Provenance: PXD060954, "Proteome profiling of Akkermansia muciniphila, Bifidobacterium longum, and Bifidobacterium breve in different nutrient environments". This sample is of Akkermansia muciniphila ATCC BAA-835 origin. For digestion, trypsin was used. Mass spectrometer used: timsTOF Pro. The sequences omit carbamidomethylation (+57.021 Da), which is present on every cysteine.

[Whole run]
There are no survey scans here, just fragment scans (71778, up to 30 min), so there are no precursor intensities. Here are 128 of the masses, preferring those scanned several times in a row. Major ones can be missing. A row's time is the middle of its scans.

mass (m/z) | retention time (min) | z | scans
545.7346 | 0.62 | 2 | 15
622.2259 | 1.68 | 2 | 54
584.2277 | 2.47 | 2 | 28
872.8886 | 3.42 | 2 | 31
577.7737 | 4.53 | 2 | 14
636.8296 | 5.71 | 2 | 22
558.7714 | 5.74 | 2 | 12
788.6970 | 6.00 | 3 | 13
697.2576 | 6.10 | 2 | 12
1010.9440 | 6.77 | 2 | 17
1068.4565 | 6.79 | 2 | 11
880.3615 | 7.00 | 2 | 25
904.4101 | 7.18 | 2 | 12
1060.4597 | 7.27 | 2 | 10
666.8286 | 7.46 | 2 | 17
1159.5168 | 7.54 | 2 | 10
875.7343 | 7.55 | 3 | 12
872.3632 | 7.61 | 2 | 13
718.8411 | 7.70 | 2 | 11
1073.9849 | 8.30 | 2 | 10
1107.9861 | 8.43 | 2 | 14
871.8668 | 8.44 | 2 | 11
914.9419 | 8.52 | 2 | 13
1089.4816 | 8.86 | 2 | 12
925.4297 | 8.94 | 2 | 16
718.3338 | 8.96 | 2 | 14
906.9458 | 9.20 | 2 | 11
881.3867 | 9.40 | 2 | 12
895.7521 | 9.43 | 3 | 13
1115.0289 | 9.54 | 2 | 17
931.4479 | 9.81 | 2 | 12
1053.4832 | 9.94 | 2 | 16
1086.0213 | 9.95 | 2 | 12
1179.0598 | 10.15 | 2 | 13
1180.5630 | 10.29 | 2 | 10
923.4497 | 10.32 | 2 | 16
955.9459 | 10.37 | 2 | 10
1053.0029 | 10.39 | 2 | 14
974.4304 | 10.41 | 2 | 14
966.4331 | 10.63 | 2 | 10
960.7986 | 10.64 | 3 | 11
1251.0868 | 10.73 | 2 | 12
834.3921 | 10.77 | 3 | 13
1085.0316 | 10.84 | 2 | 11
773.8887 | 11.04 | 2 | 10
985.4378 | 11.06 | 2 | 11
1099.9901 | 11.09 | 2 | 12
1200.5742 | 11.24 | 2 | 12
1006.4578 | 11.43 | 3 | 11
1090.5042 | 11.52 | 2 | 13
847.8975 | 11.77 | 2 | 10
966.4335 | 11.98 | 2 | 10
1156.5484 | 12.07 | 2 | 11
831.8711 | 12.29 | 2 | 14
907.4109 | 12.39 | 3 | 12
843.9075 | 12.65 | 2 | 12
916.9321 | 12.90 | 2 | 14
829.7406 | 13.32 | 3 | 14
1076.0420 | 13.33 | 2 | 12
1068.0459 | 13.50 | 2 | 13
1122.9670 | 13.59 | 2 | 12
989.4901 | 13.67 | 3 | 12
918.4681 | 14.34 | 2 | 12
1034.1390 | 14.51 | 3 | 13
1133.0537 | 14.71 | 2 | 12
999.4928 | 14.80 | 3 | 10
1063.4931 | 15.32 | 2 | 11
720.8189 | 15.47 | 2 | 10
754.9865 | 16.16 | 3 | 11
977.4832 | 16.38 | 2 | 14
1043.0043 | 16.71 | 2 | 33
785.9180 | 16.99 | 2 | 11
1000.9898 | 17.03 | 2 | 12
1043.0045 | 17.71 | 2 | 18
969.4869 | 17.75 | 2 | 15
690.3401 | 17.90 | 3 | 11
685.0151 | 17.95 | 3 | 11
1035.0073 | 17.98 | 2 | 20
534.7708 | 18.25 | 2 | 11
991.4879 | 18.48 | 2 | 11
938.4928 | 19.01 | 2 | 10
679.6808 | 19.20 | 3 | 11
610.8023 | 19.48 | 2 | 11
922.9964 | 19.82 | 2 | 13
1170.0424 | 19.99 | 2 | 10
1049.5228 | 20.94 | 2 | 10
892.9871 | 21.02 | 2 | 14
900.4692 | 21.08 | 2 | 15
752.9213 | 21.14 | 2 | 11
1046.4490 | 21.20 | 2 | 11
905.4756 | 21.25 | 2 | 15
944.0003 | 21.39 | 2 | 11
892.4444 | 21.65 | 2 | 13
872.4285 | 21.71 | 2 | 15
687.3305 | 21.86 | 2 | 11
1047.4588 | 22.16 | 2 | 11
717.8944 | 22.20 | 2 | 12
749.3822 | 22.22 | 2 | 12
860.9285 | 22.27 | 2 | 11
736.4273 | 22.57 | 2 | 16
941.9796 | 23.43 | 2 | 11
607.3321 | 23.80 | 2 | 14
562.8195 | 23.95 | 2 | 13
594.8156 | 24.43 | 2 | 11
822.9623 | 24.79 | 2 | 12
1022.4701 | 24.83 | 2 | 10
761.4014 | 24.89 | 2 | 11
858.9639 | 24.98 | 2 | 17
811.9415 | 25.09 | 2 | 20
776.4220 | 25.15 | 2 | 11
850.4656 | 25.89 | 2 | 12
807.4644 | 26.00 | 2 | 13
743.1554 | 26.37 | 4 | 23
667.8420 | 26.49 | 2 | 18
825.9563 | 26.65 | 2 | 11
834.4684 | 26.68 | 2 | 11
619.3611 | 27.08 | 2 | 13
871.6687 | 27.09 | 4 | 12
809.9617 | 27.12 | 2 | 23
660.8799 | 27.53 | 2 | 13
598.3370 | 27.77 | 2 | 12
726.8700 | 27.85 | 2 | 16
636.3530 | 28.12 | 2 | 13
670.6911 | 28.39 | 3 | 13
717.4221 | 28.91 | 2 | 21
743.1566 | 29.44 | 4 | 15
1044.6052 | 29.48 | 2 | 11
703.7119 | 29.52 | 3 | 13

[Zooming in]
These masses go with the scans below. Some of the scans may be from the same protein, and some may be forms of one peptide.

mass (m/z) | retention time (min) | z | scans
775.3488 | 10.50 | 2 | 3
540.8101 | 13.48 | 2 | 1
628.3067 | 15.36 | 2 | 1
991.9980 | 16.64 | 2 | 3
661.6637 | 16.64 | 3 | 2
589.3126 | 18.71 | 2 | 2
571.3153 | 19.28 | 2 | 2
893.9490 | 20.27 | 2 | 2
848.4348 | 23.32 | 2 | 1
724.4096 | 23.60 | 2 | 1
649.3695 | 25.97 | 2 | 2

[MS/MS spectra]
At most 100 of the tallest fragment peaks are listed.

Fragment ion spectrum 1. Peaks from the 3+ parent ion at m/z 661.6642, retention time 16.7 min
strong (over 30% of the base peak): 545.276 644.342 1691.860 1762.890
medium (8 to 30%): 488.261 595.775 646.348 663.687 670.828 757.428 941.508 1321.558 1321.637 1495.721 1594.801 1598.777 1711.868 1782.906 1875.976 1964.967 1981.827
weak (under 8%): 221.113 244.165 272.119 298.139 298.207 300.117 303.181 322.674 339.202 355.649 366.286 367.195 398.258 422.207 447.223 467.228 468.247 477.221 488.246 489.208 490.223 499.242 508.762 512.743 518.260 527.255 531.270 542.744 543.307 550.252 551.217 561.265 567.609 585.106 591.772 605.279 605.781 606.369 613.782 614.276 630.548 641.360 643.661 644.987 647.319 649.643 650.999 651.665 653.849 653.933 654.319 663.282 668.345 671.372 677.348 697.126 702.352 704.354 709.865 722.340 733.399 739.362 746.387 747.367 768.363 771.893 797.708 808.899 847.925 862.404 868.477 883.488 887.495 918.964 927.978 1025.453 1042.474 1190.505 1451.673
Candidates:
1) EAALYEHIDPSLVGNAQR | 99%
Source protein: Citramalate synthase (Amuc_2039, B2UP78)
Peak identities: {"y2": 303.181, "y4": 488.261, "y5": 545.276, "y6": 644.342, "y6++": 322.674, "y7": 757.428, "y9": 941.508, "y12++": 653.849, "y14": 1598.777, "y15": 1711.868, "y16": 1782.906, "b3": 272.119, "b9": 1042.474, "b11++": 613.782, "b14": 1495.721, "y13-NH3++": 709.865, "y15-NH3++": 847.925, "y17-NH3++": 918.964, "b4-H2O": 367.195, "b9-H2O++": 512.743, "b10-H2O++": 561.265, "b12-H2O": 1321.637, "b14-H2O++": 739.362, "internal DPS": 300.117}

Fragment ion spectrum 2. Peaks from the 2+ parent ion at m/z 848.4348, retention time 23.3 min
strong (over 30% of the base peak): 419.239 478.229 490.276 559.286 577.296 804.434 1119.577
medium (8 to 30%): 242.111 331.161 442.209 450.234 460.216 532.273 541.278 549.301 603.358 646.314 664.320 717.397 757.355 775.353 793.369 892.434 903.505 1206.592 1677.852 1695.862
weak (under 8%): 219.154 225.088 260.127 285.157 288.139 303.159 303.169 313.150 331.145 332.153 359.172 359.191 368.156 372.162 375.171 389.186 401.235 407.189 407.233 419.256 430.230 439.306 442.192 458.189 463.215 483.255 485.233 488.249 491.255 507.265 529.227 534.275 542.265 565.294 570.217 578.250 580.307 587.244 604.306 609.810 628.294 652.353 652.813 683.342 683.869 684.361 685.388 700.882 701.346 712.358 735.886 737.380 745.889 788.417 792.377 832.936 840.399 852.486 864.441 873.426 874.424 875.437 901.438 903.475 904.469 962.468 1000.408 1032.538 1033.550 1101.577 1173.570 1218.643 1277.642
Candidates:
1) STAAFVSEVSNLAPFR | 99%
Source protein: Citramalate synthase (Amuc_2039, B2UP78)
Peak identities: {"y3": 419.239, "y4": 490.276, "y5": 603.358, "y6": 717.397, "y7": 804.434, "y8": 903.505, "y9": 1032.538, "y10": 1119.577, "y11": 1218.643, "b3": 260.127, "b4": 331.161, "b5": 478.229, "b6": 577.296, "b7": 664.320, "b8": 793.369, "b9": 892.434, "b12": 1206.592, "b13": 1277.642, "y10-H2O": 1101.577, "y14-NH3++": 745.889, "b3-H2O": 242.111, "b4-H2O": 313.150, "b5-H2O": 460.216, "b6-H2O": 559.286, "b7-H2O": 646.314, "b8-H2O": 775.353, "b9-H2O": 874.424, "a5": 450.234, "a6": 549.301, "a9": 864.441, "prec": 1695.862, "internal FVSE": 463.215, "y9 isotope": 1033.550}

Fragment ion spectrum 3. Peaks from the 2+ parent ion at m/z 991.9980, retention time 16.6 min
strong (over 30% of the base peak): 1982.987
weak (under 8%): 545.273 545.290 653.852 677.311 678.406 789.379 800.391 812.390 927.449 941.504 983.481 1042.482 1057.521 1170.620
The same neutral mass as scan 1, in a different charge state and at about the same time. Shared peaks include that scan's b9, y5, y9 and y12++.
Candidates:
1) EAALYEHIDPSLVGNAQR | 60%
Source protein: Citramalate synthase (Amuc_2039, B2UP78), if the peptide is right
Peak identities: {"y5": 545.273, "y9": 941.504, "y12++": 653.852, "b6": 677.311, "b8": 927.449, "b9": 1042.482, "prec-NH3++": 983.481, "prec": 1982.987}

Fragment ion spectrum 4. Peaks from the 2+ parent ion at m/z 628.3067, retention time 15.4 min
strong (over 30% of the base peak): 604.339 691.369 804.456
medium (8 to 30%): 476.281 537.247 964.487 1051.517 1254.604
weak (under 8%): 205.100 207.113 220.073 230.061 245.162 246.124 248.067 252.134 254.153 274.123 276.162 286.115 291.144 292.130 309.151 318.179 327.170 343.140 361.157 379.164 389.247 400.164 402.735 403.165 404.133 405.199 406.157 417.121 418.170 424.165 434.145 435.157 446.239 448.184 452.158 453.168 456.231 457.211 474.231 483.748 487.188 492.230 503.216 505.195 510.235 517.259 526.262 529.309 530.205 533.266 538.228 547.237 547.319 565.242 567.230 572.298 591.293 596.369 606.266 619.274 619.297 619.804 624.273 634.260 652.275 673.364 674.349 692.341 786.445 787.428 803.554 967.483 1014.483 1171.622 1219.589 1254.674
Candidates:
1) GFSCLSGASLTR | 99%
Source protein: Citramalate synthase (Amuc_2039, B2UP78)
Peak identities: {"y2": 276.162, "y3": 389.247, "y4": 476.281, "y5": 547.319, "y6": 604.339, "y7": 691.369, "y8": 804.456, "y8++": 402.735, "y9": 964.487, "y10": 1051.517, "y10++": 526.262, "b3": 292.130, "b4": 452.158, "b5": 565.242, "b6": 652.275, "y5-H2O": 529.309, "y7-H2O": 673.364, "y7-NH3": 674.349, "y8-H2O": 786.445, "y8-NH3": 787.428, "y9-NH3++": 474.231, "y10-H2O++": 517.259, "b4-H2O": 434.145, "b5-H2O": 547.237, "b6-H2O": 634.260, "a4": 424.165, "a5": 537.247, "prec-H2O++": 619.297, "internal SC-CO": 220.073, "internal CL-CO": 246.124, "internal SC": 248.067, "internal CL": 274.123, "internal SCLS": 448.184, "prec-H2O++ isotope": 619.804}

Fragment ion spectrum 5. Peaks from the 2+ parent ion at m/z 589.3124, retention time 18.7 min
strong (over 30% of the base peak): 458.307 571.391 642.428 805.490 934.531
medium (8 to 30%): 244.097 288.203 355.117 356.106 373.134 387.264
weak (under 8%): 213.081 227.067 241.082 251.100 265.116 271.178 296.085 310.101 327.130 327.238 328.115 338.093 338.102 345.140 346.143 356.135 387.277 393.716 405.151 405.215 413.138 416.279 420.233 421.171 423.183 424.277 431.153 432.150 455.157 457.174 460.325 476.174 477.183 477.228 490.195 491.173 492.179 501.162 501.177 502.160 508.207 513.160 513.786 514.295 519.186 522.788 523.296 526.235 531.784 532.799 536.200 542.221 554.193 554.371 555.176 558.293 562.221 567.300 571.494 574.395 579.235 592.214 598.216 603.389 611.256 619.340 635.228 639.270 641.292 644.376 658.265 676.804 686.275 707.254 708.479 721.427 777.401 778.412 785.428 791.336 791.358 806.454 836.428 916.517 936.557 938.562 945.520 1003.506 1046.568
Candidates:
1) DQEYALAVLR | 99%
Source protein: Citramalate synthase (Amuc_2039, B2UP78)
Peak identities: {"y2": 288.203, "y4": 458.307, "y5": 571.391, "y6": 642.428, "y7": 805.490, "y8": 934.531, "b3": 373.134, "b4": 536.200, "b7": 791.358, "b9": 1003.506, "y2-NH3": 271.178, "y5-NH3": 554.371, "y8-H2O": 916.517, "y9-H2O++": 522.788, "b2-NH3": 227.067, "b3-NH3": 356.106, "a3": 345.140, "internal QEY": 421.171}

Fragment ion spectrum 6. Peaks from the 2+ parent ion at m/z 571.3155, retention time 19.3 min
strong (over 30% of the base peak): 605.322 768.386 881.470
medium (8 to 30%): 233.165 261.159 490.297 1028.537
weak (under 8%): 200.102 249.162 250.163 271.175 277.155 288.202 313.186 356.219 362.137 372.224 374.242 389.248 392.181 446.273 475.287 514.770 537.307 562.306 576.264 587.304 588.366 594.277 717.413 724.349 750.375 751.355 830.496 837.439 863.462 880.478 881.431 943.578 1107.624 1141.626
Candidates:
1) IFLYDTTLR | 99%
Source protein: Citramalate synthase (Amuc_2039, B2UP78)
Peak identities: {"y2": 288.202, "y3": 389.248, "y4": 490.297, "y5": 605.322, "y6": 768.386, "y7": 881.470, "y8": 1028.537, "y8++": 514.770, "b2": 261.159, "b3": 374.242, "b4": 537.307, "y2-NH3": 271.175, "y3-NH3": 372.224, "y6-H2O": 750.375, "y6-NH3": 751.355, "y7-H2O": 863.462, "a2": 233.165, "prec-H2O++": 562.306, "prec": 1141.626, "internal LY": 277.155, "internal LYD": 392.181}
Probable second peptide in the scan: AQLIELIQSK (2+, m/z 571.84): b2 200.102, b3 313.186, y4 475.287, y5 588.366, y6 717.413, y7 830.496, y8 943.578

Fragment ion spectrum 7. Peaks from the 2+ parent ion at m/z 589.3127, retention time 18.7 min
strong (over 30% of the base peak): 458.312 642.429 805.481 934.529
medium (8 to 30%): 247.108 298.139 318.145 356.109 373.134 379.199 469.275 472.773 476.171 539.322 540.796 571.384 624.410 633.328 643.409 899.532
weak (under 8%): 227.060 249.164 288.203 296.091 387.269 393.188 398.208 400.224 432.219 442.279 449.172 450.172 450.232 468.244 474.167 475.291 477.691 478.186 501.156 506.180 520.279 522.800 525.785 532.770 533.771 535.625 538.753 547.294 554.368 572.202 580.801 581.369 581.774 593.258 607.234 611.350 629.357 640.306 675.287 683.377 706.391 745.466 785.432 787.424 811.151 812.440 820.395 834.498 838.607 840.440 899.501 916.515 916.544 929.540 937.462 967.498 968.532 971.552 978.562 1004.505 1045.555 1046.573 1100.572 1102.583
Same precursor as scan 5 and at about the same time. The peaks in common include that scan's b3, y2, y4, y5, y6, y7 and y8.
Candidates:
1) DQEYALAVLR | 99%
Source protein: Citramalate synthase (Amuc_2039, B2UP78)
Peak identities: {"y2": 288.203, "y3": 387.269, "y4": 458.312, "y5": 571.384, "y6": 642.429, "y7": 805.481, "y8": 934.529, "b3": 373.134, "b5": 607.234, "y5-NH3": 554.368, "y8-H2O": 916.515, "y9-NH3": 1045.555, "y9-H2O++": 522.800, "b3-NH3": 356.109, "prec-NH3++": 580.801}

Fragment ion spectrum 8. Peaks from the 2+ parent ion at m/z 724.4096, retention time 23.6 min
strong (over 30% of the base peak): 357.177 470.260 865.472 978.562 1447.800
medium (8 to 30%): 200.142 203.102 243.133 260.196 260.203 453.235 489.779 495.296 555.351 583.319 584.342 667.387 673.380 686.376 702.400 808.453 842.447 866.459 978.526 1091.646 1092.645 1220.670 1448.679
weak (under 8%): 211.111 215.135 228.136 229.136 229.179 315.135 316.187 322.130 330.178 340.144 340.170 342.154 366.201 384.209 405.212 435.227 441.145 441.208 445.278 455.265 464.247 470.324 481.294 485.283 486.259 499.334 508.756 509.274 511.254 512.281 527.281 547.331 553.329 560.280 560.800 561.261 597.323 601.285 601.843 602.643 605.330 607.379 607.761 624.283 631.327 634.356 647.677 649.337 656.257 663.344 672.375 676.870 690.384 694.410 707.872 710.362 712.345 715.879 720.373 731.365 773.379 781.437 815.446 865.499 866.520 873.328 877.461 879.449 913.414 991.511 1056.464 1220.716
Candidates:
1) NLEIIGNSIAYLK | 75%
2) NLEIIGNSISFLK | 15%
Another sequence also explains some of the peaks.
Peak identities (top candidate): {"y2": 260.196, "y5": 607.379, "y6": 694.410, "y7": 808.453, "y8": 865.472, "y9": 978.562, "y9++": 489.779, "y10": 1091.646, "y11": 1220.670, "y12++": 667.387, "b2": 228.136, "b3": 357.177, "b4": 470.260, "y11-H2O++": 601.843, "b2-NH3": 211.111, "b3-NH3": 340.144, "b4-NH3": 453.235, "a2": 200.142, "prec": 1447.800, "internal LE": 243.133, "y10 isotope": 1092.645}

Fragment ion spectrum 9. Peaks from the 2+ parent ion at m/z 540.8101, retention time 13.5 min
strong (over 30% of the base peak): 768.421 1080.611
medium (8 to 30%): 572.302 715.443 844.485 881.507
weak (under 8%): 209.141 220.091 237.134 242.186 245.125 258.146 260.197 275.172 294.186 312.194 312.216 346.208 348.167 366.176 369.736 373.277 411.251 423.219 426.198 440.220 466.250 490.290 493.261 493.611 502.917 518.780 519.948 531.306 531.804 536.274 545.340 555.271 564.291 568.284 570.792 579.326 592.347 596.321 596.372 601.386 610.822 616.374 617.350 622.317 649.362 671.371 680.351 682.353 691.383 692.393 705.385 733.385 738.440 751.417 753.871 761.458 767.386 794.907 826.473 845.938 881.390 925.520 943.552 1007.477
Candidates:
1) HVEVALGISR | 99%
Source protein: Citramalate synthase (Amuc_2039, B2UP78)
Peak identities: {"y5": 545.340, "y6": 616.374, "y7": 715.443, "y8": 844.485, "y9": 943.552, "b2": 237.134, "b3": 366.176, "b5": 536.274, "b6": 649.362, "y2-NH3": 245.125, "y8-H2O": 826.473, "b3-H2O": 348.167, "a2": 209.141, "prec-H2O++": 531.804, "prec": 1080.611, "internal GIS": 258.146}
Probable second peptide in the scan: TPLPVPEAQK (2+, m/z 540.31): y2 275.172, y3 346.208, y5 572.302, y6 671.371, y7 768.421, y8 881.507

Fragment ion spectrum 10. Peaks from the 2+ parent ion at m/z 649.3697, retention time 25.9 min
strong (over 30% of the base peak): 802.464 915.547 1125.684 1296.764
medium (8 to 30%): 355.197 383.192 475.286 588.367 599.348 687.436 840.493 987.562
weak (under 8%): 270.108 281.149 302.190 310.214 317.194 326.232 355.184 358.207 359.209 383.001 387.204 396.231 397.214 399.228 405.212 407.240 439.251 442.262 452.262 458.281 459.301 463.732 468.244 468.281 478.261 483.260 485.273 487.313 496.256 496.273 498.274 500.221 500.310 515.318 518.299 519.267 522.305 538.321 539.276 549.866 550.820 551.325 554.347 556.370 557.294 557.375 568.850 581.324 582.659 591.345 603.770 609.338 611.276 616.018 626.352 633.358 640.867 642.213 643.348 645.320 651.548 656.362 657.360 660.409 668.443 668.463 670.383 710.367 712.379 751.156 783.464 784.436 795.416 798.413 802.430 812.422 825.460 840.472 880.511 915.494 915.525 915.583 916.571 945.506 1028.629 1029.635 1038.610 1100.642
Candidates:
1) GDPLLDVLSAAVK | 99%
Source protein: Citramalate synthase (Amuc_2039, B2UP78)
Peak identities: {"y5": 475.286, "y6": 588.367, "y7": 687.436, "y8": 802.464, "y9": 915.547, "y9++": 458.281, "y10": 1028.629, "y11": 1125.684, "b3": 270.108, "b4": 383.192, "b5": 496.273, "b7": 710.367, "y11-H2O++": 554.347, "b5-H2O": 478.261, "a4": 355.197, "a5": 468.281, "internal DPLL": 439.251, "internal PLLDV": 538.321, "y10 isotope": 1029.635}
Probable second peptide in the scan: VPIFGDLPLIGR (2+, m/z 648.88): b3 310.214, y6 668.443, y7 783.464, y8 840.493, y9 987.562, y10 1100.642

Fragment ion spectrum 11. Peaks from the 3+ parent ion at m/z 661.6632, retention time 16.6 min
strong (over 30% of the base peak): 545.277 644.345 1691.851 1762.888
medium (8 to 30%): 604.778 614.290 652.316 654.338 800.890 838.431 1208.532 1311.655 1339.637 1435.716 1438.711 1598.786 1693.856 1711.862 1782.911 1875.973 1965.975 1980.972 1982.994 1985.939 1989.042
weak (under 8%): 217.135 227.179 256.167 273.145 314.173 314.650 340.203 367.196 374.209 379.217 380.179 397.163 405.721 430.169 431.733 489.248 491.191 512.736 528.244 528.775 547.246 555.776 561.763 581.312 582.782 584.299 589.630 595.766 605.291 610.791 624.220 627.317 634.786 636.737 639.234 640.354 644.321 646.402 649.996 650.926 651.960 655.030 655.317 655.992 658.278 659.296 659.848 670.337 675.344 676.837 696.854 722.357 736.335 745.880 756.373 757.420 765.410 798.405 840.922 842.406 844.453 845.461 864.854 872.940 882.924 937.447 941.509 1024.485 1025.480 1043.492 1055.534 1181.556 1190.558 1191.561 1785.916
The same precursor as scan 1 and at about the same time. Shared peaks include scan 1's y5, y6, y7, y9, y14, y15 and y16.
Candidates:
1) EAALYEHIDPSLVGNAQR | 90%
Source protein: Citramalate synthase (Amuc_2039, B2UP78)
Peak identities: {"y3": 374.209, "y5": 545.277, "y5++": 273.145, "y6": 644.345, "y7": 757.420, "y7++": 379.217, "y8": 844.453, "y9": 941.509, "y10++": 528.775, "y13": 1435.716, "y14": 1598.786, "y15": 1711.862, "y16": 1782.911, "b12": 1339.637, "b12++": 670.337, "b13": 1438.711, "b16++": 840.922, "y5-NH3": 528.244, "y6-NH3": 627.317, "y15-H2O": 1693.856, "b4-H2O": 367.196, "b6-H2O": 659.296, "b9-H2O": 1024.485, "b9-H2O++": 512.736, "b11-H2O": 1208.532, "b11-H2O++": 604.778, "a12": 1311.655, "prec-NH3+++": 655.992, "prec": 1982.994, "internal YEH": 430.169}

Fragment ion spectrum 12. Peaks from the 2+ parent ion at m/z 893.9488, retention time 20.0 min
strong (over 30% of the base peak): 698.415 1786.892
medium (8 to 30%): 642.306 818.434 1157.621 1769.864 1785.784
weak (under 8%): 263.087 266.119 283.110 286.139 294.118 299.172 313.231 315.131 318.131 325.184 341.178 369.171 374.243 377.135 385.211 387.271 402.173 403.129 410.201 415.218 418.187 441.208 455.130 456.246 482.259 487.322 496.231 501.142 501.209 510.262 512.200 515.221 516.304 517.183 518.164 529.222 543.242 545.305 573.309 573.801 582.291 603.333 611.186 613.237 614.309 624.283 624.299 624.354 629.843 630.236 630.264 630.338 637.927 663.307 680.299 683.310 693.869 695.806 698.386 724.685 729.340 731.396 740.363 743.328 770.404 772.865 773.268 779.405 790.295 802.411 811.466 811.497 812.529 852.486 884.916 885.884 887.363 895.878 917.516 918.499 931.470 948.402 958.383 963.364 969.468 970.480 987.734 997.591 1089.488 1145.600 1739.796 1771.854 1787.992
Candidates:
1) CGNANLCSVIPNLQVK | 90%
Source protein: Citramalate synthase (Amuc_2039, B2UP78)
Peak identities: {"y3": 374.243, "y4": 487.322, "y6": 698.415, "y7": 811.497, "y9": 997.591, "y10": 1157.621, "b5": 517.183, "b6": 630.264, "b7": 790.295, "b10": 1089.488, "b6-NH3": 613.237, "b7-NH3": 773.268, "b9-H2O": 958.383, "prec": 1786.892, "internal ANL": 299.172, "internal IPN": 325.184}

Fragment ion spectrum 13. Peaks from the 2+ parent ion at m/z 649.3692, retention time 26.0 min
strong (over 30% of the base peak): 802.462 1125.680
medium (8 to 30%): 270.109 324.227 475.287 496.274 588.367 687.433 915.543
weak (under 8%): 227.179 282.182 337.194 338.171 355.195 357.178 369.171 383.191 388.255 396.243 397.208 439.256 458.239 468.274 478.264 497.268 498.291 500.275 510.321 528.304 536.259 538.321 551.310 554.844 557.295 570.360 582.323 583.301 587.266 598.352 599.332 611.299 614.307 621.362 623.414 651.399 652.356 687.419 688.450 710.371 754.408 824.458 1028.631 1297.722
The same precursor as scan 10 and at about the same time. Shared peaks include that scan's b7, y5, y6, y7, y8, y9, y10 and y11.
Candidates:
1) GDPLLDVLSAAVK | 99%
Source protein: Citramalate synthase (Amuc_2039, B2UP78)
Peak identities: {"y4": 388.255, "y5": 475.287, "y6": 588.367, "y7": 687.433, "y8": 802.462, "y9": 915.543, "y10": 1028.631, "y11": 1125.680, "b3": 270.109, "b4": 383.191, "b5": 496.274, "b6": 611.299, "b7": 710.371, "y6-H2O": 570.360, "b5-H2O": 478.264, "a4": 355.195, "prec": 1297.722, "internal PLL": 324.227, "internal DPLL": 439.256, "internal PLLDV": 538.321}

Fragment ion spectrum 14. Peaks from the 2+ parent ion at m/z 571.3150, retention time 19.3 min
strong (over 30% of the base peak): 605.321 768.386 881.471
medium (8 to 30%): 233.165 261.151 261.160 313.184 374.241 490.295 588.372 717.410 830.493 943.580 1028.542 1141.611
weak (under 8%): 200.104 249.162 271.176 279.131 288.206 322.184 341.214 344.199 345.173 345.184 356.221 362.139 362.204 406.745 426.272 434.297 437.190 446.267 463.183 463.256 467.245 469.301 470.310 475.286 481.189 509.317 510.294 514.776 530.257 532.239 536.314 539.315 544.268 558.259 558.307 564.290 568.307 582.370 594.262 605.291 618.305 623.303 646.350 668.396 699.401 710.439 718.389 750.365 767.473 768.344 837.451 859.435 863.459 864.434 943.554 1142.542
Same precursor as scan 6 and at about the same time. The peaks in common include that scan's b3, y2, y4, y5, y6, y7, y8 and y8++.
Candidates:
1) IFLYDTTLR | 99%
Source protein: Citramalate synthase (Amuc_2039, B2UP78)
Peak identities: {"y2": 288.206, "y4": 490.295, "y5": 605.321, "y6": 768.386, "y7": 881.471, "y8": 1028.542, "y8++": 514.776, "b2": 261.160, "b3": 374.241, "y2-NH3": 271.176, "y6-H2O": 750.365, "y7-H2O": 863.459, "y7-NH3": 864.434, "a2": 233.165, "internal YDTT": 481.189}
Probable second peptide in the scan: AQLIELIQSK (2+, m/z 571.84): b2 200.104, b3 313.184, y3 362.204, b4 426.272, y4 475.286, y5 588.372, b6 668.396, y6 717.410, y7 830.493, y8 943.580

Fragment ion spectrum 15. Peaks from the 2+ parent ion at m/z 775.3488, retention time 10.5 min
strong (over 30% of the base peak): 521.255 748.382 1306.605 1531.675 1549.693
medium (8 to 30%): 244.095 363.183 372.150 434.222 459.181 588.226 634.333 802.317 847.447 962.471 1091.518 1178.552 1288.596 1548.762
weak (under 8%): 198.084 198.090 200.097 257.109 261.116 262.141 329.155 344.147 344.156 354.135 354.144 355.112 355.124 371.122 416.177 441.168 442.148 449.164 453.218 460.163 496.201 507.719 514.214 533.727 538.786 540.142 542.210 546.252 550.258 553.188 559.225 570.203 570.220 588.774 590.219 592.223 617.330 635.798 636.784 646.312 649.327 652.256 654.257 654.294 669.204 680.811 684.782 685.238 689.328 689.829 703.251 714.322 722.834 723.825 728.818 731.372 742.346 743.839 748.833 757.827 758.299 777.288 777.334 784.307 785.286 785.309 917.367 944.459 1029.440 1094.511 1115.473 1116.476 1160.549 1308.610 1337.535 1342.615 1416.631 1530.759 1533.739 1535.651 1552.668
Candidates:
1) DGAQSEDVNLSATDK | 99%
Source protein: Citramalate synthase (Amuc_2039, B2UP78)
Peak identities: {"y2": 262.141, "y3": 363.183, "y4": 434.222, "y5": 521.255, "y6": 634.333, "y7": 748.382, "y8": 847.447, "y9": 962.471, "y10": 1091.518, "y11": 1178.552, "y12": 1306.605, "y13++": 689.328, "b3": 244.095, "b4": 372.150, "b5": 459.181, "b6": 588.226, "b7": 703.251, "b8": 802.317, "b10": 1029.440, "b11": 1116.476, "y9-H2O": 944.459, "y11-H2O": 1160.549, "y12-H2O": 1288.596, "y13-NH3++": 680.811, "b4-H2O": 354.144, "b4-NH3": 355.124, "b5-H2O": 441.168, "b5-NH3": 442.148, "b6-H2O": 570.220, "b7-H2O": 685.238, "b8-H2O": 784.307, "b8-NH3": 785.286, "a4": 344.156, "prec": 1549.693, "internal AQSE": 416.177, "internal QSED": 460.163, "y13++ isotope": 689.829}

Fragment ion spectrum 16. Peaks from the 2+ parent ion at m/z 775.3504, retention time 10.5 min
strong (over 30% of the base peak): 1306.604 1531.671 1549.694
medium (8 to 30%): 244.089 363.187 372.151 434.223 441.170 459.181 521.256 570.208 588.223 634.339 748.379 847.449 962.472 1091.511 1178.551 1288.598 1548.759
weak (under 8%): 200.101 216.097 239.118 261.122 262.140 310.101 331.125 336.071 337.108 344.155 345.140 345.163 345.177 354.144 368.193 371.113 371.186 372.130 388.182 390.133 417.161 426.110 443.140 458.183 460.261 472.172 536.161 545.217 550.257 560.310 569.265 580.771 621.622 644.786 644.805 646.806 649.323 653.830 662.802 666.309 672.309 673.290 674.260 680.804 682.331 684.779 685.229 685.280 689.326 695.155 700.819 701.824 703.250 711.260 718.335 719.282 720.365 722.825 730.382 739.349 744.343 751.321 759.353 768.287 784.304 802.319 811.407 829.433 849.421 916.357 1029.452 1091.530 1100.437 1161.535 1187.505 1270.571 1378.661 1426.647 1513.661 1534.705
The same precursor as scan 15 and at about the same time. Recurring here: scan 15's y6, y7, y8, y9, y10, y11, y12 and y13++.
Candidates:
1) DGAQSEDVNLSATDK | 99%
Source protein: Citramalate synthase (Amuc_2039, B2UP78)
Peak identities: {"y2": 262.140, "y3": 363.187, "y4": 434.223, "y5": 521.256, "y6": 634.339, "y7": 748.379, "y8": 847.449, "y9": 962.472, "y10": 1091.530, "y11": 1178.551, "y12": 1306.604, "y13++": 689.326, "b3": 244.089, "b4": 372.151, "b5": 459.181, "b6": 588.223, "b7": 703.250, "b8": 802.319, "b9": 916.357, "b10": 1029.452, "b12": 1187.505, "y3-H2O": 345.177, "y7-H2O": 730.382, "y8-H2O": 829.433, "y11-NH3": 1161.535, "y11-H2O++": 580.771, "y12-H2O": 1288.598, "y12-H2O++": 644.805, "y13-NH3++": 680.804, "b4-H2O": 354.144, "b5-H2O": 441.170, "b6-H2O": 570.208, "b7-H2O": 685.229, "b8-H2O": 784.304, "b13-H2O": 1270.571, "a3": 216.097, "a4": 344.155, "prec": 1549.694, "internal AQ": 200.101, "internal QSE": 345.140}

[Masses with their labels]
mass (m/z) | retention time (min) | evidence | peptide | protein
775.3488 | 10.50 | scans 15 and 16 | DGAQSEDVNLSATDK | Citramalate synthase (B2UP78)
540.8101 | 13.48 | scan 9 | HVEVALGISR | Citramalate synthase (B2UP78)
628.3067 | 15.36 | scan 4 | GFSCLSGASLTR | Citramalate synthase (B2UP78)
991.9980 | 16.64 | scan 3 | EAALYEHIDPSLVGNAQR (uncertain) | Citramalate synthase (B2UP78), if the peptide is right
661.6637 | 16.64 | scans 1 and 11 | EAALYEHIDPSLVGNAQR | Citramalate synthase (B2UP78)
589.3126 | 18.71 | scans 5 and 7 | DQEYALAVLR | Citramalate synthase (B2UP78)
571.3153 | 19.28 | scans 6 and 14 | IFLYDTTLR | Citramalate synthase (B2UP78)
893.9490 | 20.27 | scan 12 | CGNANLCSVIPNLQVK | Citramalate synthase (B2UP78)
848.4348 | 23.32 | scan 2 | STAAFVSEVSNLAPFR | Citramalate synthase (B2UP78)
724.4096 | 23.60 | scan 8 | NLEIIGNSIAYLK (uncertain) | -
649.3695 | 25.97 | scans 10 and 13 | GDPLLDVLSAAVK | Citramalate synthase (B2UP78)

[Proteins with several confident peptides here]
- Scans 1, 2, 4, 5, 6, 7, 9, 10, 11, 12, 13, 14, 15 and 16: 9 peptides of Citramalate synthase (Amuc_2039, B2UP78). These scans cover residues 5-28, 111-120, 155-164, 241-256, 259-270, 273-288, 312-329 and 355-367 of its 544 residues. Scan 3 may belong here too.